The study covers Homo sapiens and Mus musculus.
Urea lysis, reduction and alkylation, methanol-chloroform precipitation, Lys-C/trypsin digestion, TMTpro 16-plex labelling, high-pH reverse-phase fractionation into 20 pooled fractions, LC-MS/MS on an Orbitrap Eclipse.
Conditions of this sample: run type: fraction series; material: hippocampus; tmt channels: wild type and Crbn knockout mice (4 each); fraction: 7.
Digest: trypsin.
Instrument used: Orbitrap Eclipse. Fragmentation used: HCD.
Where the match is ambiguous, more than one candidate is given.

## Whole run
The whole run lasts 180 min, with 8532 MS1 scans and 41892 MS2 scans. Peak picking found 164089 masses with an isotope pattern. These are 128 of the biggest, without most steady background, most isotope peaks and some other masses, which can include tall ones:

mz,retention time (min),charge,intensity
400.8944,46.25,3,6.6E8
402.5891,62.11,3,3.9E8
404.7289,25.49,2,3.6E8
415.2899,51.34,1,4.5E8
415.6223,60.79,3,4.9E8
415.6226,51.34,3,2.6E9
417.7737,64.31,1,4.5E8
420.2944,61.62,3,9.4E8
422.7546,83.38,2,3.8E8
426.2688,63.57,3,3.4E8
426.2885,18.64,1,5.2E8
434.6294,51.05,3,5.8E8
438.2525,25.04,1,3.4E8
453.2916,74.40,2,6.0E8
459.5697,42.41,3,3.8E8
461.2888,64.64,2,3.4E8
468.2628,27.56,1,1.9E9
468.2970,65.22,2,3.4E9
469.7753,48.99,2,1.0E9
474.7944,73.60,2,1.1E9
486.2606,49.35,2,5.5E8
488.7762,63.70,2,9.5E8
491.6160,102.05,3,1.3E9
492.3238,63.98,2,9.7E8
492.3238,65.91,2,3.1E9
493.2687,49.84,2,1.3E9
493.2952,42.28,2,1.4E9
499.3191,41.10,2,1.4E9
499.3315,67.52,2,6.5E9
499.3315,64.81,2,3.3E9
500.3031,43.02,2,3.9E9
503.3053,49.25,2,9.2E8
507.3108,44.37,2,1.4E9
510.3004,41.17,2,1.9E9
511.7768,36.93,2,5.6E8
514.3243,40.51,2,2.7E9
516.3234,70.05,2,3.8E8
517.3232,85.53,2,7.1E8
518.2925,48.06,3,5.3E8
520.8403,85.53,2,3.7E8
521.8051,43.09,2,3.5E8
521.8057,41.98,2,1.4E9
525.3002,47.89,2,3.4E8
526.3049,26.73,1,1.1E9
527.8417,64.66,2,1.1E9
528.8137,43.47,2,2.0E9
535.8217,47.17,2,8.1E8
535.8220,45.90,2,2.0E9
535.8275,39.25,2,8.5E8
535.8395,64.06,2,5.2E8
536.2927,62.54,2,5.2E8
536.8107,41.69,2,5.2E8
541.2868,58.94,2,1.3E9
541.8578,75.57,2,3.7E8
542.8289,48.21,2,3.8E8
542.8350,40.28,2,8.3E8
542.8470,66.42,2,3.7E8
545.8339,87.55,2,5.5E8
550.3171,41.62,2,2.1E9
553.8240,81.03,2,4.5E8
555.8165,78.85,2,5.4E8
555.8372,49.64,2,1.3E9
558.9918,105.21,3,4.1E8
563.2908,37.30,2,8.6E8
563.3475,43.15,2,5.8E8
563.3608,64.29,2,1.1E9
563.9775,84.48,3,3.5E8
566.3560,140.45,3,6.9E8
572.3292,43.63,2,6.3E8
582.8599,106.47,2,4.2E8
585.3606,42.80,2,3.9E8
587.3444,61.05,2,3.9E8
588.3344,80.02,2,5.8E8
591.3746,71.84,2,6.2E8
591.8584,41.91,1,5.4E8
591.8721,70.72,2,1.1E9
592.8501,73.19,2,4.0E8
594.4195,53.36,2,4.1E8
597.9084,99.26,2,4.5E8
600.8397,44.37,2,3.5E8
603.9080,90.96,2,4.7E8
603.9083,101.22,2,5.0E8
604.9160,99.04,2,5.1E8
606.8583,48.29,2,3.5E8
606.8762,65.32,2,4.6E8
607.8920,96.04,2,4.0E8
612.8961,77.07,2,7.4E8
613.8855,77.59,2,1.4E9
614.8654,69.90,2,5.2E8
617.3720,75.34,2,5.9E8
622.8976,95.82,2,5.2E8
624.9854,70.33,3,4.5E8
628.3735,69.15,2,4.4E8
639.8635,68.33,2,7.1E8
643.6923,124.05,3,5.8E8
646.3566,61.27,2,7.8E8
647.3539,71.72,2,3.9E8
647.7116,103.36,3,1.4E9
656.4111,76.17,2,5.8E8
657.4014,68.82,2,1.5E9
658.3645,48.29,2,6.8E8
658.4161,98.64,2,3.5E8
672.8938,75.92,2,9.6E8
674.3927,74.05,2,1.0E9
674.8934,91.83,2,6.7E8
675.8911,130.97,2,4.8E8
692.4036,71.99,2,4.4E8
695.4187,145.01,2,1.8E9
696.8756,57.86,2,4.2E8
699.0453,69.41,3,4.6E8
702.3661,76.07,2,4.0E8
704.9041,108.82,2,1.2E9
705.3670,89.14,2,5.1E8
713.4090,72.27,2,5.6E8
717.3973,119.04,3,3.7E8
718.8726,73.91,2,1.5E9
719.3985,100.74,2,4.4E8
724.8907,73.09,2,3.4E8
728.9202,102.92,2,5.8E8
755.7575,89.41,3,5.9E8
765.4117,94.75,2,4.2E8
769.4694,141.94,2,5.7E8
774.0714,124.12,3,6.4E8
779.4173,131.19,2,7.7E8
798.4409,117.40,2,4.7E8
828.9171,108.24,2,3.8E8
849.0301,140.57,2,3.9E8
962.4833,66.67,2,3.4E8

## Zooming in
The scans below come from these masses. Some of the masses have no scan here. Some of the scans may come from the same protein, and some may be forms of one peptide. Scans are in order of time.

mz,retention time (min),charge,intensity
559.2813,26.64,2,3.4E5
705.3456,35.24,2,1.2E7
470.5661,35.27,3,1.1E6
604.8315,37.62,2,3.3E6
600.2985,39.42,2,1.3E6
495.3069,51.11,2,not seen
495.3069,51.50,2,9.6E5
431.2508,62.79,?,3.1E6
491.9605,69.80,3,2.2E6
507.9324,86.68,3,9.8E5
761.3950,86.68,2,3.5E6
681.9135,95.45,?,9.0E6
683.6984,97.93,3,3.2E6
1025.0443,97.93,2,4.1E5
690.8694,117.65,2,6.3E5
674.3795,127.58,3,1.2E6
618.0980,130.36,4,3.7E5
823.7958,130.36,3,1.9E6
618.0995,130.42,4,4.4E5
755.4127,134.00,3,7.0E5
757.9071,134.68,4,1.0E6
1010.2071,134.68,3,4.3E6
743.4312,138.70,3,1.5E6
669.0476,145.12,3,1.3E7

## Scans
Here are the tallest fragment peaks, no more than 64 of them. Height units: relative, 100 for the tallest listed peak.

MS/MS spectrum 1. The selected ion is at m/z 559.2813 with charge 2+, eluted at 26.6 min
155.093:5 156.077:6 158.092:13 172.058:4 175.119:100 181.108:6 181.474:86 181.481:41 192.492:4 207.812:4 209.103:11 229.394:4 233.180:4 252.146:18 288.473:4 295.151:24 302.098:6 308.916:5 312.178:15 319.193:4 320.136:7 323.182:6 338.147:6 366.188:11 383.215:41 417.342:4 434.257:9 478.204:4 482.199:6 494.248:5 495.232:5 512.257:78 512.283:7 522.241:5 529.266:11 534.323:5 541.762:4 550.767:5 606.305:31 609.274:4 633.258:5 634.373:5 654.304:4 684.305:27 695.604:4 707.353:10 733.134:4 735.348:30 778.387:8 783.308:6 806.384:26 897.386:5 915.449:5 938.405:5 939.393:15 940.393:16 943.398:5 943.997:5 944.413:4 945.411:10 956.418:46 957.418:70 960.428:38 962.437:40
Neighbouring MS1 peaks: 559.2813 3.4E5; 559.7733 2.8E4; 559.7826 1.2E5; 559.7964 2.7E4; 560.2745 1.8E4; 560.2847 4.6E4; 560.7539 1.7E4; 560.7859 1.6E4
Ions assigned:
y1+ +R: 175.119
y2+ +H: 312.178
y3+ +A: 383.215
y4+ +E: 512.257
y6+ +GD: 684.305
b1+ +[+304.2071]-E: 434.257
b3+ +GD: 606.305
b4+ +E: 735.348
b5+ +A: 806.384
y1-NH3+: 158.092
y2-NH3+: 295.151
y3-NH3+: 366.188
y4-H2O+: 494.248
y4-NH3+: 495.232
y5-H2O+: 609.274
a4+: 707.353
a5+: 778.387
parent-NH3++: 550.767
internal AH-CO: 181.108
internal AH: 209.103
internal GDE: 302.098
internal EAH-H2O: 320.136
internal EAH: 338.147
Peptide matches: {"[+304.2071]-EGDEAHR": 0.99}

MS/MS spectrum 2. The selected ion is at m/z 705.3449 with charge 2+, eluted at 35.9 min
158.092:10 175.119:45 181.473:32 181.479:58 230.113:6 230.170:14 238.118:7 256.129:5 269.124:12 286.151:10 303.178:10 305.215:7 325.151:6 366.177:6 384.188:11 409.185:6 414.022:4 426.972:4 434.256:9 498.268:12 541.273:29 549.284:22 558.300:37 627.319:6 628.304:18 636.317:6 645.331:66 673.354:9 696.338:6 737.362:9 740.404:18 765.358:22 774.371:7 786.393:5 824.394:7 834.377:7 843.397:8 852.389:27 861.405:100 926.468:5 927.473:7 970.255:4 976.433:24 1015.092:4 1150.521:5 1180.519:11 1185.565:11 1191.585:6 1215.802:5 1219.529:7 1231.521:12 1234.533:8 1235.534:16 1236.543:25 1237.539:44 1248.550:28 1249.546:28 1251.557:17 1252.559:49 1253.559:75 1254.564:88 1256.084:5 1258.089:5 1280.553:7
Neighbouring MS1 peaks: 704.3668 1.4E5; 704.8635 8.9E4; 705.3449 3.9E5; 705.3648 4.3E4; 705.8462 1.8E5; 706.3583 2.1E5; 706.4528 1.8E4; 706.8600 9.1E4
Ions assigned:
y1+ +R: 175.119
y2+ +Q: 303.178
y5+ +PGT: 558.300
y6+ +S: 645.331
y7+ +E: 774.371
y8+ +S: 861.405
y9+ +D: 976.433
b1+ +[+304.2071]-E: 434.256
b2+ +D: 549.284
b3+ +S: 636.317
b4+ +E: 765.358
b5+ +S: 852.389
y1-NH3+: 158.092
y2-NH3+: 286.151
y5-NH3+: 541.273
y6-H2O+: 627.319
y6-NH3+: 628.304
y8-H2O+: 843.397
b5-H2O+: 834.377
a4+: 737.362
a5+: 824.394
parent-H2O++: 696.338
internal PGT-H2O: 238.118
internal PGT: 256.129
internal PGTQ: 384.188
tag ion: 305.215
Peptide matches: {"[+304.2071]-EDSESPGTQR": 0.99}

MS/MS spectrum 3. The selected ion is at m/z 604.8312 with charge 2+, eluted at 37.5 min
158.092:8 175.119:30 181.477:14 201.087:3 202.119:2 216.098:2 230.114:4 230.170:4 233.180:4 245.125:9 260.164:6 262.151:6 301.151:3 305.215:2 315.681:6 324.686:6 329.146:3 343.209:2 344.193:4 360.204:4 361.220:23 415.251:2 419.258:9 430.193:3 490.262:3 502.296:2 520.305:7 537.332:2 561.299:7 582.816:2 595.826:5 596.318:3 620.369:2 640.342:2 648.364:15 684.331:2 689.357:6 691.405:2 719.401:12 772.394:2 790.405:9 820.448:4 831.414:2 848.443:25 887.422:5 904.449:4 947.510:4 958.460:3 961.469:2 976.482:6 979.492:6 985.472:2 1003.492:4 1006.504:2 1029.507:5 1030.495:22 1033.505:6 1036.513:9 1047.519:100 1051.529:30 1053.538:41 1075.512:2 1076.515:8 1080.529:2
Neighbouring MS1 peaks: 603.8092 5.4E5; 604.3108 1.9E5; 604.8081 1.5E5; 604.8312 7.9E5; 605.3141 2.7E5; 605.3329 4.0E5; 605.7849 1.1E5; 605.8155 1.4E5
Ions assigned:
y1+ +R: 175.119
y2+ +S: 262.151
y3+ +V: 361.220
y4+ +E: 490.262
y5+ +A: 561.299
y6+ +Q: 689.357
y7+ +T: 790.405
b1+ +[+304.2071]-N: 419.258
b2+ +T: 520.305
b3+ +Q: 648.364
b4+ +A: 719.401
b5+ +E: 848.443
b6+ +V: 947.510
y1-NH3+: 158.092
y2-NH3+: 245.125
y3-H2O+: 343.209
y3-NH3+: 344.193
y7-H2O+: 772.394
b2-H2O+: 502.296
b5-NH3+: 831.414
a3+: 620.369
a4+: 691.405
a5+: 820.448
parent-H2O++: 595.826
parent-NH3++: 596.318
internal TQA: 301.151
internal QAE: 329.146
internal TQAE: 430.193
tag ion: 305.215
Peptide matches: {"[+304.2071]-NTQAEVSR": 0.99}

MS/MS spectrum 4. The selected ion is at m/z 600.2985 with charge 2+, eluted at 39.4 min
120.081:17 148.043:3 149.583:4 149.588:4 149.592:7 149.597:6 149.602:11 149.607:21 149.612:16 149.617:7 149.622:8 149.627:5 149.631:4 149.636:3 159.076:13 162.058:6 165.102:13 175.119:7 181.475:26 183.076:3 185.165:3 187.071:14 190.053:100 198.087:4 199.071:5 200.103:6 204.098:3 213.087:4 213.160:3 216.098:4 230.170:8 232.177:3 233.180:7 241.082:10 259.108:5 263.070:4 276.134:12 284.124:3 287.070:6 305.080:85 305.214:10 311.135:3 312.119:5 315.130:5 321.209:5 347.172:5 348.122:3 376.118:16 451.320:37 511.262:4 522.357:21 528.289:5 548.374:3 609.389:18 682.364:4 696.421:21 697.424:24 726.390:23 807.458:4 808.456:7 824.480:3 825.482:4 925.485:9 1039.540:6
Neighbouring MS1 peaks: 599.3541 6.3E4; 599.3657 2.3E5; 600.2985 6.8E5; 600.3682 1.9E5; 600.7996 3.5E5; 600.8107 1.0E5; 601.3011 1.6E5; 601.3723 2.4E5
Ions assigned:
y1+ +K[+304.2071]: 451.320
y2+ +A: 522.357
y3+ +S: 609.389
y4+ +S: 696.421
y5+ +Q: 824.480
b1+ +[+42.0106]-M[+15.9949]: 190.053
b2+ +D: 305.080
b3+ +A: 376.118
y5-NH3+: 807.458
b2-CH4SO+: 241.082
b2-H2O+: 287.070
b3-CH4SO+: 312.119
a1+: 162.058
a3+: 348.122
internal SA: 159.076
internal DA: 187.071
internal QS-H2O: 198.087
internal AQ: 200.103
internal QS: 216.098
internal DAQ: 315.130
tag ion: 305.214
Peptide matches: {"[+42.0106]-M[+15.9949]DAQSSAK[+304.2071]": 0.99}

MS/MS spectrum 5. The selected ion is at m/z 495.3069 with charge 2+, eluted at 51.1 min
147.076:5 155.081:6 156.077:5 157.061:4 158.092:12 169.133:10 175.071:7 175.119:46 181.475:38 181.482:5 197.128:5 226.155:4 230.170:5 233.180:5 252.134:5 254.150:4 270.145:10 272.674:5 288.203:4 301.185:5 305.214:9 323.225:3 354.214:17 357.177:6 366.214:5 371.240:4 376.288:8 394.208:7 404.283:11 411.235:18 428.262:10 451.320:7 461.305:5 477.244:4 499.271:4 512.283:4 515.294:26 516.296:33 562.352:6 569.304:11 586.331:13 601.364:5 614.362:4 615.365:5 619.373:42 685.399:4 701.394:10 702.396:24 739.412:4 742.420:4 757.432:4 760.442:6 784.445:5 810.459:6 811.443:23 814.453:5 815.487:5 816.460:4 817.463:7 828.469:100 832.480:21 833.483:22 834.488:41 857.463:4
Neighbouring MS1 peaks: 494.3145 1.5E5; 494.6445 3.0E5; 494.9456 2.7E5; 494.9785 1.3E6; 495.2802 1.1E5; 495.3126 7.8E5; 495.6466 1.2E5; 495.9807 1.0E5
Ions assigned:
y1+ +R: 175.119
y3+ +PV: 371.240
y4+ +G: 428.262
y6+ +GT: 586.331
b1+ +[+304.2071]-V: 404.283
b2+ +G: 461.305
b3+ +T: 562.352
b4+ +G: 619.373
b6+ +PV: 815.487
y1-NH3+: 158.092
y3-NH3+: 354.214
y4-NH3+: 411.235
y5-NH3+: 512.283
y6-NH3+: 569.304
b4-H2O+: 601.364
a1+: 376.288
internal GPV: 254.150
tag ion: 305.214
Peptide matches: {"[+304.2071]-VGTGPVR": 0.90}

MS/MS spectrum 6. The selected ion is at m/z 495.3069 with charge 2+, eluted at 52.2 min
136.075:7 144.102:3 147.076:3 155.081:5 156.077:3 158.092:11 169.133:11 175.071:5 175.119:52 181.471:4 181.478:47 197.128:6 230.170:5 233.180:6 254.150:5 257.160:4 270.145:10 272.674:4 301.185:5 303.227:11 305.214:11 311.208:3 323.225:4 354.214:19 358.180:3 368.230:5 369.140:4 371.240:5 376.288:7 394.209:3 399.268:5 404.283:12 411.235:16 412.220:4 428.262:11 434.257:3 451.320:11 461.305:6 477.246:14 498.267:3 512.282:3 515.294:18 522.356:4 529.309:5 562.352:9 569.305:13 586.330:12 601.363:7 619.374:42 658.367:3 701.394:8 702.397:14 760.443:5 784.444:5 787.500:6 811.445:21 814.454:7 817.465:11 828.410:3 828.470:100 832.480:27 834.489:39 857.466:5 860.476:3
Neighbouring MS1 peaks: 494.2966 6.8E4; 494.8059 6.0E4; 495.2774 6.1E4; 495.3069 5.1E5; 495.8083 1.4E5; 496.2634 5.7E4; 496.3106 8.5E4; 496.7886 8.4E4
Same precursor as scan 5. The peaks in common include that scan's b1+, b2+, b3+, b4+, y1+, y3+, y4+ and y6+.
Ions assigned:
y1+ +R: 175.119
y3+ +PV: 371.240
y4+ +G: 428.262
y5+ +T: 529.309
y6+ +G: 586.330
b1+ +[+304.2071]-V: 404.283
b2+ +G: 461.305
b3+ +T: 562.352
b4+ +G: 619.374
y1-NH3+: 158.092
y2-NH3+: 257.160
y3-NH3+: 354.214
y4-NH3+: 411.235
y5-NH3+: 512.282
y6-NH3+: 569.305
b4-H2O+: 601.363
a1+: 376.288
internal GPV: 254.150
tag ion: 305.214
Peptide matches: {"[+304.2071]-VGTGPVR": 0.98}

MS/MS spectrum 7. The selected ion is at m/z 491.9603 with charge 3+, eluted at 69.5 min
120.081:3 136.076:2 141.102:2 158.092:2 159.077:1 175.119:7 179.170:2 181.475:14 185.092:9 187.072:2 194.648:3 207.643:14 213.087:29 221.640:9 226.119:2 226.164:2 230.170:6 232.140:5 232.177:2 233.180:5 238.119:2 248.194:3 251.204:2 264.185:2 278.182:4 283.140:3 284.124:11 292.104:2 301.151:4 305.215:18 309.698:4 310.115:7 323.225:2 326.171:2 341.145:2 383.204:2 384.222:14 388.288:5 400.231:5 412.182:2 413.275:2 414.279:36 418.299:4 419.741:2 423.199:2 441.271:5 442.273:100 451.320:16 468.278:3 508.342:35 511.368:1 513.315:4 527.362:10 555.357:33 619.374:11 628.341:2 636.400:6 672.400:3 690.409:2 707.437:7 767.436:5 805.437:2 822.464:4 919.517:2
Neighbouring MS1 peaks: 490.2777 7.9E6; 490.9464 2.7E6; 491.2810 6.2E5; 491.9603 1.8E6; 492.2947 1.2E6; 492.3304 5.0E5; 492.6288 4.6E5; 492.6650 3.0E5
Ions assigned:
y1+ +K[+304.2071]: 451.320
y1++: 226.164
y2+ +G: 508.342
y3+ +Q: 636.400
y4+ +A: 707.437
y5+ +D: 822.464
y6+ +P: 919.517
b1+ +[+304.2071]-H: 442.273
b1++: 221.640
b2+ +L: 555.357
b2++: 278.182
b4+ +PD: 767.436
b4++: 384.222
b5++ +A: 419.741
y3-NH3+: 619.374
y4-NH3+: 690.409
y5-NH3+: 805.437
a1+: 414.279
a2+: 527.362
internal DA-CO: 159.077
internal PD-CO: 185.092
internal DA: 187.072
internal PD: 213.087
internal PDA: 284.124
internal LPD: 326.171
internal PDAQ: 412.182
tag ion: 305.215
Peptide matches: {"[+304.2071]-HLPDAQGK[+304.2071]": 0.99}

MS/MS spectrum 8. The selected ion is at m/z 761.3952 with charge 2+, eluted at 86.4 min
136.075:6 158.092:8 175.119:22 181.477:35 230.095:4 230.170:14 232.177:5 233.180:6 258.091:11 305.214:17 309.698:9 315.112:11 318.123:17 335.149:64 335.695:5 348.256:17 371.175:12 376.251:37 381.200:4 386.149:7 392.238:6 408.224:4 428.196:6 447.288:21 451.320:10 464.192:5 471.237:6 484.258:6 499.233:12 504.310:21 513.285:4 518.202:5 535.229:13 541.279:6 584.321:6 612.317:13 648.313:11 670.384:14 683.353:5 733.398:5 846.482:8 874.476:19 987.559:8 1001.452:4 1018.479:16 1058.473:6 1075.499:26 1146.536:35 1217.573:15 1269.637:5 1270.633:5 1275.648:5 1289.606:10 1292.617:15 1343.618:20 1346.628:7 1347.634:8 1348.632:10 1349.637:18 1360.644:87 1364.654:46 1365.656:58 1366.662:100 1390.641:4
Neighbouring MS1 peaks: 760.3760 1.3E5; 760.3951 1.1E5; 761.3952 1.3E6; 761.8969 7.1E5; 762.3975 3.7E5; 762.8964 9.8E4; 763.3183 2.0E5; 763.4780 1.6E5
Ions assigned:
y1+ +R: 175.119
y2+ +C[+57.0215]: 335.149
y3+ +E: 464.192
y4+ +A: 535.229
y5+ +L: 648.313
y6++ +L: 381.200
y8+ +PC[+57.0215]: 1018.479
y9+ +G: 1075.499
y10+ +A: 1146.536
b1+ +[+304.2071]-A: 376.251
b2+ +A: 447.288
b3+ +G: 504.310
b6+ +PC[+57.0215]L: 874.476
b7+ +L: 987.559
y1-NH3+: 158.092
y2-NH3+: 318.123
y4-NH3+: 518.202
y8-NH3+: 1001.452
y9-NH3+: 1058.473
a1+: 348.256
a6+: 846.482
internal GPC[+57.0215]: 315.112
internal PC[+57.0215]L: 371.175
internal AGPC[+57.0215]: 386.149
internal GPC[+57.0215]L: 428.196
internal PC[+57.0215]LL: 484.258
tag ion: 305.214
Peptide matches: {"[+304.2071]-AAGPC[+57.0215]LLAEC[+57.0215]R": 0.99}

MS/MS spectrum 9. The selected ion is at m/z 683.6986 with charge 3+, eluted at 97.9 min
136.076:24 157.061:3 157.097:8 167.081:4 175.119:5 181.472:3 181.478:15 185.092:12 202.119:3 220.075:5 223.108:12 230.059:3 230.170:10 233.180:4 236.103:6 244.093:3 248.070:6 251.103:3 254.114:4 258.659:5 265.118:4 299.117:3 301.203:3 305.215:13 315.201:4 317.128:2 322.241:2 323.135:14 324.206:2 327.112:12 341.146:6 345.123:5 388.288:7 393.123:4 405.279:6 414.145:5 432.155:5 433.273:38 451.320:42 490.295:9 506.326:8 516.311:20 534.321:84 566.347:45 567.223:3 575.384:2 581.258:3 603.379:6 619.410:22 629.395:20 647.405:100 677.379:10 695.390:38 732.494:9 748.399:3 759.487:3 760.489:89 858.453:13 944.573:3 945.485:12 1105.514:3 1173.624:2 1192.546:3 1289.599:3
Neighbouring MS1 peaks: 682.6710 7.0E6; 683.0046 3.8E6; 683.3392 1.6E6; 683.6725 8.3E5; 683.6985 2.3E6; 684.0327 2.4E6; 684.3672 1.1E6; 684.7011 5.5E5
Ions assigned:
y1+ +K[+304.2071]: 451.320
y2+ +D: 566.347
y3+ +E: 695.390
y4+ +Y: 858.453
y5+ +S: 945.485
y6+ +C[+57.0215]: 1105.514
y7+ +S: 1192.546
y8+ +P: 1289.599
b1+ +[+304.2071]-Q: 433.273
b2+ +T: 534.321
b3+ +I: 647.405
b4+ +L: 760.489
b6+ +PS: 944.573
y3-H2O+: 677.379
b2-H2O+: 516.311
b3-H2O+: 629.395
b8-H2O+: 1173.624
a1+: 405.279
a2+: 506.326
a3+: 619.410
a4+: 732.494
internal PS-CO: 157.097
internal PS-H2O: 167.081
internal PS: 185.092
internal SC[+57.0215]-CO: 220.075
internal SY-CO: 223.108
internal SC[+57.0215]-H2O: 230.059
internal SC[+57.0215]: 248.070
internal SY: 251.103
internal PSC[+57.0215]-H2O: 327.112
internal PSC[+57.0215]: 345.123
internal PSC[+57.0215]S: 432.155
immonium Y: 136.076
tag ion: 305.215
Peptide matches: {"[+304.2071]-QTILPSC[+57.0215]SYEDK[+304.2071]": 0.99}

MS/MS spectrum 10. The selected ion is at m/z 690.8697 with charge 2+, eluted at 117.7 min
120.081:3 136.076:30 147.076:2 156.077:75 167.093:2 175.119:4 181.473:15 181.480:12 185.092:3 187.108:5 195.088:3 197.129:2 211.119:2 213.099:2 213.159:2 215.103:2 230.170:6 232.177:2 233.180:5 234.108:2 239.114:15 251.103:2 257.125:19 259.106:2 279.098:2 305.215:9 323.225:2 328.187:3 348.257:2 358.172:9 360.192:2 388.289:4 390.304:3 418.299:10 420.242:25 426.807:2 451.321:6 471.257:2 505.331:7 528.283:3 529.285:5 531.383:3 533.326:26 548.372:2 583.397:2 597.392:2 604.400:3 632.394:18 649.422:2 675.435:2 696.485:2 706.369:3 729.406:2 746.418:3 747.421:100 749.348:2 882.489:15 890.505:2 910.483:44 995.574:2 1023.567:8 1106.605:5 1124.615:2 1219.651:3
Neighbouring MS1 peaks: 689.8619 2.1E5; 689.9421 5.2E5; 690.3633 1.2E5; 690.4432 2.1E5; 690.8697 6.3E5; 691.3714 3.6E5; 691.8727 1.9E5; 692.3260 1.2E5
Ions assigned:
y1+ +H: 156.077
y2+ +T: 257.125
y3+ +T: 358.172
y4+ +I: 471.257
y6+ +DY: 749.348
b1+ +[+304.2071]-D: 420.242
b2+ +L: 533.326
b3+ +V: 632.394
b4+ +D: 747.421
b5+ +Y: 910.483
b6+ +I: 1023.567
b7+ +T: 1124.615
y2-H2O+: 239.114
b4-H2O+: 729.406
b7-H2O+: 1106.605
a2+: 505.331
a3+: 604.400
a5+: 882.489
a6+: 995.574
internal VD-CO: 187.108
internal LV: 213.159
internal VD: 215.103
internal DY-CO: 251.103
internal DY: 279.098
internal LVD: 328.187
immonium Y: 136.076
tag ion: 305.215
Peptide matches: {"[+304.2071]-DLVDYITTH": 0.99}

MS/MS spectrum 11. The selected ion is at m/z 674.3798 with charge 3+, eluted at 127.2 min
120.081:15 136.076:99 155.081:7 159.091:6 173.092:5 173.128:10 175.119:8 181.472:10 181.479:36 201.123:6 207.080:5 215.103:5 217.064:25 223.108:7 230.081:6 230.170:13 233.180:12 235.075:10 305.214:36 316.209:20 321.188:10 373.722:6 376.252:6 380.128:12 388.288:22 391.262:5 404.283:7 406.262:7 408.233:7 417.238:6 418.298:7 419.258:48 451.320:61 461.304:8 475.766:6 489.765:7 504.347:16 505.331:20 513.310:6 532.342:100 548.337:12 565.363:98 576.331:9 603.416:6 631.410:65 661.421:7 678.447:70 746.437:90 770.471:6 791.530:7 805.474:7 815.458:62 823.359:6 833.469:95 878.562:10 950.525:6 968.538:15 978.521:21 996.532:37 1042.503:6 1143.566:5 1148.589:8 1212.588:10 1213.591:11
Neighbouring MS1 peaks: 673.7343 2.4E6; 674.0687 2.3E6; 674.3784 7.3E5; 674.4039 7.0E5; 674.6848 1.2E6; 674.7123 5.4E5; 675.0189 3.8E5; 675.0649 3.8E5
Ions assigned:
y1+ +K[+304.2071]: 451.320
y2+ +N: 565.363
y3+ +I: 678.447
y4+ +I: 791.530
y5+ +S: 878.562
b1+ +[+304.2071]-N: 419.258
b2+ +L: 532.342
b3+ +V: 631.410
b4+ +D: 746.437
b5+ +S: 833.469
b6+ +Y: 996.532
b7+ +M[+15.9949]: 1143.566
y2-NH3+: 548.337
y3-NH3+: 661.421
b5-H2O+: 815.458
b6-H2O+: 978.521
b8-H2O+: 1212.588
a1+: 391.262
a2+: 504.347
a3+: 603.416
a5+: 805.474
a6+: 968.538
internal SI-CO: 173.128
internal SI: 201.123
internal M[+15.9949]S-CO: 207.080
internal VD: 215.103
internal M[+15.9949]S-H2O: 217.064
internal M[+15.9949]S: 235.075
immonium Y: 136.076
tag ion: 305.214
b8-H2O+ M+1: 1213.591
Peptide matches: {"[+304.2071]-NLVDSYM[+15.9949]SIINK[+304.2071]": 0.99}

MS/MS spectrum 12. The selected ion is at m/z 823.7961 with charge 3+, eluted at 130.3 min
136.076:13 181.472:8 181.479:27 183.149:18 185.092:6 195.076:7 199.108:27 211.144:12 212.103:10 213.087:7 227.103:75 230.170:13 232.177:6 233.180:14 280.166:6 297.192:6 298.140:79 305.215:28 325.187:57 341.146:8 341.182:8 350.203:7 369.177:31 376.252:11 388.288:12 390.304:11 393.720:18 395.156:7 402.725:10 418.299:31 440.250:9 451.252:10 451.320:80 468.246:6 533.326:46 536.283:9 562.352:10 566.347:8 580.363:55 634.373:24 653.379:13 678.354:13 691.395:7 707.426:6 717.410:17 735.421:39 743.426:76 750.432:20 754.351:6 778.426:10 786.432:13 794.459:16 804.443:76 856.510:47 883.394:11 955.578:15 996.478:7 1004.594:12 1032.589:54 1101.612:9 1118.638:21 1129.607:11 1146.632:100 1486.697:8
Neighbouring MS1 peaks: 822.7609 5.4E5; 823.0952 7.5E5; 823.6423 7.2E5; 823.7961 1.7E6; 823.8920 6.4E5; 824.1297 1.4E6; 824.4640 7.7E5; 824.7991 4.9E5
Ions assigned:
y1+ +K[+304.2071]: 451.320
y2+ +E: 580.363
y3+ +Y: 743.426
y4+ +L: 856.510
y5+ +V: 955.578
b1+ +[+304.2071]-I: 418.299
b2+ +D: 533.326
b3+ +T: 634.373
b4+ +T: 735.421
b7+ +SPL: 1032.589
b8+ +N: 1146.632
y2-H2O+: 562.352
y9-H2O++: 653.379
b4-H2O+: 717.410
b5-H2O+: 804.443
b8-NH3+: 1129.607
a1+: 390.304
a4+: 707.426
a7+: 1004.594
a8+: 1118.638
internal PL-CO: 183.149
internal SP: 185.092
internal PE-CO: 199.108
internal PL: 211.144
internal NP: 212.103
internal PE: 227.103
internal PEA: 298.140
internal PLN: 325.187
internal NPE: 341.146
internal PEAA: 369.177
internal PEAAV: 468.246
immonium Y: 136.076
tag ion: 305.215
Peptide matches: {"[+304.2071]-IDTTSPLNPEAAVLYEK[+304.2071]": 0.99}

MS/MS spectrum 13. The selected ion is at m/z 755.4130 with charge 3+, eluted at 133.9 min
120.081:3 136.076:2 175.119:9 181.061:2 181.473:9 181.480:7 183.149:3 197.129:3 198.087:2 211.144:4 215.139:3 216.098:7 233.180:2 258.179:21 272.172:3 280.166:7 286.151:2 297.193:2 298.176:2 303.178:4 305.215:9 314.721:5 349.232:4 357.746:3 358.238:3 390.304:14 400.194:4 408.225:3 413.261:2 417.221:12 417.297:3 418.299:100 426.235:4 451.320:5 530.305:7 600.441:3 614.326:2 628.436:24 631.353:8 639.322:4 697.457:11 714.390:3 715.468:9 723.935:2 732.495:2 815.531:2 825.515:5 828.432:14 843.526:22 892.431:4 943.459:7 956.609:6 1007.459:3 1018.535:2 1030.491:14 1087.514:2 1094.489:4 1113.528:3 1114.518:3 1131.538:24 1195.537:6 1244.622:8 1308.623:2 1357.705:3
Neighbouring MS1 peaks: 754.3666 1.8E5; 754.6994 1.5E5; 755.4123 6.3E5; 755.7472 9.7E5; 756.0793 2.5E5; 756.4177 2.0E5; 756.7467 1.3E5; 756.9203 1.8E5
Ions assigned:
y1+ +R: 175.119
y2+ +Q: 303.178
y3+ +N: 417.221
y4+ +I: 530.305
y5+ +T: 631.353
y7+ +NM[+15.9949]: 892.431
y8+ +D: 1007.459
y9+ +S: 1094.489
y10+ +T: 1195.537
y11+ +L: 1308.623
b1+ +[+304.2071]-I: 418.299
b3+ +PL: 628.436
b4+ +S: 715.468
b5+ +Q: 843.526
b6+ +L: 956.609
y2-NH3+: 286.151
y3-NH3+: 400.194
y5-NH3+: 614.326
y6-CH4SO+: 714.390
y7-CH4SO+: 828.432
y8-CH4SO+: 943.459
y9-CH4SO+: 1030.491
y10-CH4SO+: 1131.538
y11-CH4SO+: 1244.622
y12-CH4SO+: 1357.705
b4-H2O+: 697.457
b5-H2O+: 825.515
a1+: 390.304
a3+: 600.441
a5+: 815.531
internal PL-CO: 183.149
internal LT-H2O: 197.129
internal SQ-H2O: 198.087
internal PL: 211.144
internal LT: 215.139
internal SQ: 216.098
internal PLS-H2O: 280.166
internal PLS: 298.176
internal PLSQ: 426.235
tag ion: 305.215
Peptide matches: {"[+304.2071]-IPLSQLLTSDNM[+15.9949]TINQR": 0.99}

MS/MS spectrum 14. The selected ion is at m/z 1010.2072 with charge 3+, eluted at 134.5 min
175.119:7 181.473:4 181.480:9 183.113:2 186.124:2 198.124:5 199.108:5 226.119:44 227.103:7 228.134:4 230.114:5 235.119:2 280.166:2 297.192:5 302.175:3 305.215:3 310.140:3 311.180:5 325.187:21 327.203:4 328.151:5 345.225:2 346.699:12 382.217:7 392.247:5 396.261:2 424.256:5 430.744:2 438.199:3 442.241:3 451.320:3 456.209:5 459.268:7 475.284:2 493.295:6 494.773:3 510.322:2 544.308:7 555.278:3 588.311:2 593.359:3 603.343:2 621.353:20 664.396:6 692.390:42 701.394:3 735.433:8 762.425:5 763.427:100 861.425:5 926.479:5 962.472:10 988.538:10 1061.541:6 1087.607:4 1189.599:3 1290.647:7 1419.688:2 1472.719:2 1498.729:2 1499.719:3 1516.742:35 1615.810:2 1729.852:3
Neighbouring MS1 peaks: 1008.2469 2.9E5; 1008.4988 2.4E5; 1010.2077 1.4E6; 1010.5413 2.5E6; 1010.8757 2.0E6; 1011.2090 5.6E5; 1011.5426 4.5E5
Ions assigned:
y1+ +R: 175.119
y3+ +GL: 345.225
y4+ +N: 459.268
y5+ +E: 588.311
y6+ +L: 701.394
y7+ +C[+57.0215]: 861.425
y8+ +T: 962.472
y9+ +V: 1061.541
y10+ +Q: 1189.599
y11+ +T: 1290.647
y12+ +E: 1419.688
y13+ +P: 1516.742
y14+ +V: 1615.810
y15+ +N: 1729.852
b1+ +[+304.2071]-S: 392.247
b2+ +T: 493.295
b3+ +Q: 621.353
b4+ +A: 692.390
b5+ +A: 763.427
b7+ +PQ: 988.538
b8+ +V: 1087.607
y4-NH3+: 442.241
y13-H2O+: 1498.729
y13-NH3+: 1499.719
b2-H2O+: 475.284
b3-H2O+: 603.343
a3+: 593.359
a4+: 664.396
a5+: 735.433
internal PQ-CO: 198.124
internal PE-CO: 199.108
internal PQ: 226.119
internal PE: 227.103
internal QV: 228.134
internal TQ: 230.114
internal PET-H2O: 310.140
internal PQV: 325.187
internal QVV: 327.203
internal PET: 328.151
internal PQVV: 424.256
internal PETQ: 456.209
internal PETQV: 555.278
tag ion: 305.215
Peptide matches: {"[+304.2071]-STQAAPQVVLNVPETQVTC[+57.0215]LENGLR": 0.99}

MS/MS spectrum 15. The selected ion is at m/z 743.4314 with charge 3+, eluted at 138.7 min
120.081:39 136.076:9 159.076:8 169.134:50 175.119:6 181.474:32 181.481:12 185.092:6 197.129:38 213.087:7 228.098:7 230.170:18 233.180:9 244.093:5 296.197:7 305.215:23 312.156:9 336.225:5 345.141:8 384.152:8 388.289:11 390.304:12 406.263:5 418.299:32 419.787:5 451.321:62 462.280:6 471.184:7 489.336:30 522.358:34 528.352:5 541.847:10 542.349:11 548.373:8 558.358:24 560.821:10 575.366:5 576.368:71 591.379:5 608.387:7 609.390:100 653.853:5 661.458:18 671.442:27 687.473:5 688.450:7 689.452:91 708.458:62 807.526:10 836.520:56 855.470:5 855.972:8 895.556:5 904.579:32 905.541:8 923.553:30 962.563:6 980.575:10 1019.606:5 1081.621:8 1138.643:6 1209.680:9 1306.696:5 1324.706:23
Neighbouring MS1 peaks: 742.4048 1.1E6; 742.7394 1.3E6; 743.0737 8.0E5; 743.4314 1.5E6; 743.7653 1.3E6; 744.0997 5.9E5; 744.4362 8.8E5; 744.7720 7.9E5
Ions assigned:
y1+ +K[+304.2071]: 451.321
y2+ +A: 522.358
y3+ +S: 609.390
y4+ +V: 708.458
y5+ +V: 807.526
y6+ +P: 904.579
y7+ +D: 1019.606
b1+ +[+304.2071]-L: 418.299
b2+ +A: 489.336
b3+ +S: 576.368
b4+ +I: 689.452
b5+ +F: 836.520
b6+ +S: 923.553
b7+ +G: 980.575
b8+ +T: 1081.621
b9+ +G: 1138.643
b10+ +A: 1209.680
b11+ +D: 1324.706
y3-H2O+: 591.379
b3-H2O+: 558.358
b4-H2O+: 671.442
b6-H2O+: 905.541
b7-H2O+: 962.563
b11-H2O+: 1306.696
a1+: 390.304
a3+: 548.373
a4+: 661.458
a6+: 895.556
internal AS: 159.076
internal PV-CO: 169.134
internal DP-CO: 185.092
internal PV: 197.129
internal DP: 213.087
internal GAD: 244.093
internal PVV: 296.197
internal DPV: 312.156
internal TGAD: 345.141
immonium F: 120.081
tag ion: 305.215
Peptide matches: {"[+304.2071]-LASIFSGTGADPVVSAK[+304.2071]": 0.99}

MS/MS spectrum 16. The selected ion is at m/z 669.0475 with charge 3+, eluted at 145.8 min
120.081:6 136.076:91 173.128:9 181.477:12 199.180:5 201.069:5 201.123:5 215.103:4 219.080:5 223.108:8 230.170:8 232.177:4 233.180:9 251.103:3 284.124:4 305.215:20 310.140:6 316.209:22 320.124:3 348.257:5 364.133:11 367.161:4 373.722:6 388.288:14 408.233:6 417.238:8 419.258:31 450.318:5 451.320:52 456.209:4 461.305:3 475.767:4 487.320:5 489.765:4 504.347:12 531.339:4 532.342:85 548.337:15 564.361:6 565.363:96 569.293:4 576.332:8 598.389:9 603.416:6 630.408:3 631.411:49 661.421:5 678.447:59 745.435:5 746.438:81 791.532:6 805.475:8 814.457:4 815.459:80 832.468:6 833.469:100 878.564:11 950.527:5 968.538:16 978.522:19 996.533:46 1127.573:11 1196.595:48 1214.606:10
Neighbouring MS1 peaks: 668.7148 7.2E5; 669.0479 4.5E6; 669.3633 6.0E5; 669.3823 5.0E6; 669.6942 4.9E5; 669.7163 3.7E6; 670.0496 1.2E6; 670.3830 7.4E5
Relative to scan 11, this peptide measures about 16.00 Da lighter. The peaks in common include that scan's b4+, b5+, b6+, y1+, y2+, y3+, y4+ and y5+. Shifted by that mass: scan 11's b7+ to 1127.573.
Ions assigned:
y1+ +K[+304.2071]: 451.320
y2+ +N: 565.363
y3+ +I: 678.447
y4+ +I: 791.532
y5+ +S: 878.564
b1+ +[+304.2071]-N: 419.258
b2+ +L: 532.342
b3+ +V: 631.411
b4+ +D: 746.438
b5+ +S: 833.469
b6+ +Y: 996.533
b7+ +M: 1127.573
b8+ +S: 1214.606
y2-NH3+: 548.337
y3-NH3+: 661.421
b5-H2O+: 815.459
b6-H2O+: 978.522
b8-H2O+: 1196.595
a2+: 504.347
a3+: 603.416
a5+: 805.475
a6+: 968.538
internal SI-CO: 173.128
internal MS-H2O: 201.069
internal SI: 201.123
internal VD: 215.103
internal MS: 219.080
internal SY-CO: 223.108
internal SY: 251.103
immonium Y: 136.076
tag ion: 305.215
Peptide matches: {"[+304.2071]-NLVDSYMSIINK[+304.2071]": 0.99}

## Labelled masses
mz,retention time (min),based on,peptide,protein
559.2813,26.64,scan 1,[+304.2071]-EGDEAHR,Ccdc50
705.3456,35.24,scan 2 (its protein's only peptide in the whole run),[+304.2071]-EDSESPGTQR,Jpt1 (rests on one peptide)
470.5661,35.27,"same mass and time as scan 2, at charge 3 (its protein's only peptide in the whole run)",[+304.2071]-EDSESPGTQR,Jpt1 (rests on one peptide)
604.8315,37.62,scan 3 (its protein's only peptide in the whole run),[+304.2071]-NTQAEVSR,Rps6ka4 (rests on one peptide)
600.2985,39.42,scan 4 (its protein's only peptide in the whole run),[+42.0106]-M[+15.9949]DAQSSAK[+304.2071],Pcyt1a (rests on one peptide)
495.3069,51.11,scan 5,[+304.2071]-VGTGPVR,Usp19
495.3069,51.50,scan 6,[+304.2071]-VGTGPVR,Usp19
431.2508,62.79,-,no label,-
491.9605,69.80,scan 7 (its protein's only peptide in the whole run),[+304.2071]-HLPDAQGK[+304.2071],Znf830 (rests on one peptide)
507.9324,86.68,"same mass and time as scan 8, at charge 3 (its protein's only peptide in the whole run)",[+304.2071]-AAGPC[+57.0215]LLAEC[+57.0215]R,Macrod2 (rests on one peptide)
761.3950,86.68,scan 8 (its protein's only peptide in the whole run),[+304.2071]-AAGPC[+57.0215]LLAEC[+57.0215]R,Macrod2 (rests on one peptide)
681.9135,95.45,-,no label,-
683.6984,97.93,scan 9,[+304.2071]-QTILPSC[+57.0215]SYEDK[+304.2071],Gfra2
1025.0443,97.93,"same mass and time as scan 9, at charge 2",[+304.2071]-QTILPSC[+57.0215]SYEDK[+304.2071],Gfra2
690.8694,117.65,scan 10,[+304.2071]-DLVDYITTH,Pmpcb
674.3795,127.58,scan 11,[+304.2071]-NLVDSYM[+15.9949]SIINK[+304.2071],Dnm3
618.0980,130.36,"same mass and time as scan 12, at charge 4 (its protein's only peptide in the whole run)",[+304.2071]-IDTTSPLNPEAAVLYEK[+304.2071],Aktip (rests on one peptide)
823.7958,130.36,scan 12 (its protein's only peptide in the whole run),[+304.2071]-IDTTSPLNPEAAVLYEK[+304.2071],Aktip (rests on one peptide)
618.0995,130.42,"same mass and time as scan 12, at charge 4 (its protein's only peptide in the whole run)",[+304.2071]-IDTTSPLNPEAAVLYEK[+304.2071],Aktip (rests on one peptide)
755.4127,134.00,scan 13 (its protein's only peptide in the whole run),[+304.2071]-IPLSQLLTSDNM[+15.9949]TINQR,Esyt2 (rests on one peptide)
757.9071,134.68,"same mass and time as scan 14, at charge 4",[+304.2071]-STQAAPQVVLNVPETQVTC[+57.0215]LENGLR,Pmpcb
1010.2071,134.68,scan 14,[+304.2071]-STQAAPQVVLNVPETQVTC[+57.0215]LENGLR,Pmpcb
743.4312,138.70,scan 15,[+304.2071]-LASIFSGTGADPVVSAK[+304.2071],Gfra2
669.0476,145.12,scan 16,[+304.2071]-NLVDSYMSIINK[+304.2071],Dnm3

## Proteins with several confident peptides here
- Scans 9 and 15: 2 peptides of GDNF family receptor alpha-2 (Gfra2, O08842). These scans cover residues 141-157 and 235-246 of its 464 residues.
- Scans 10 and 14: 2 peptides of Mitochondrial-processing peptidase subunit beta (Pmpcb, Q9CXT8). These scans cover residues 44-68 and 225-233 of its 489 residues.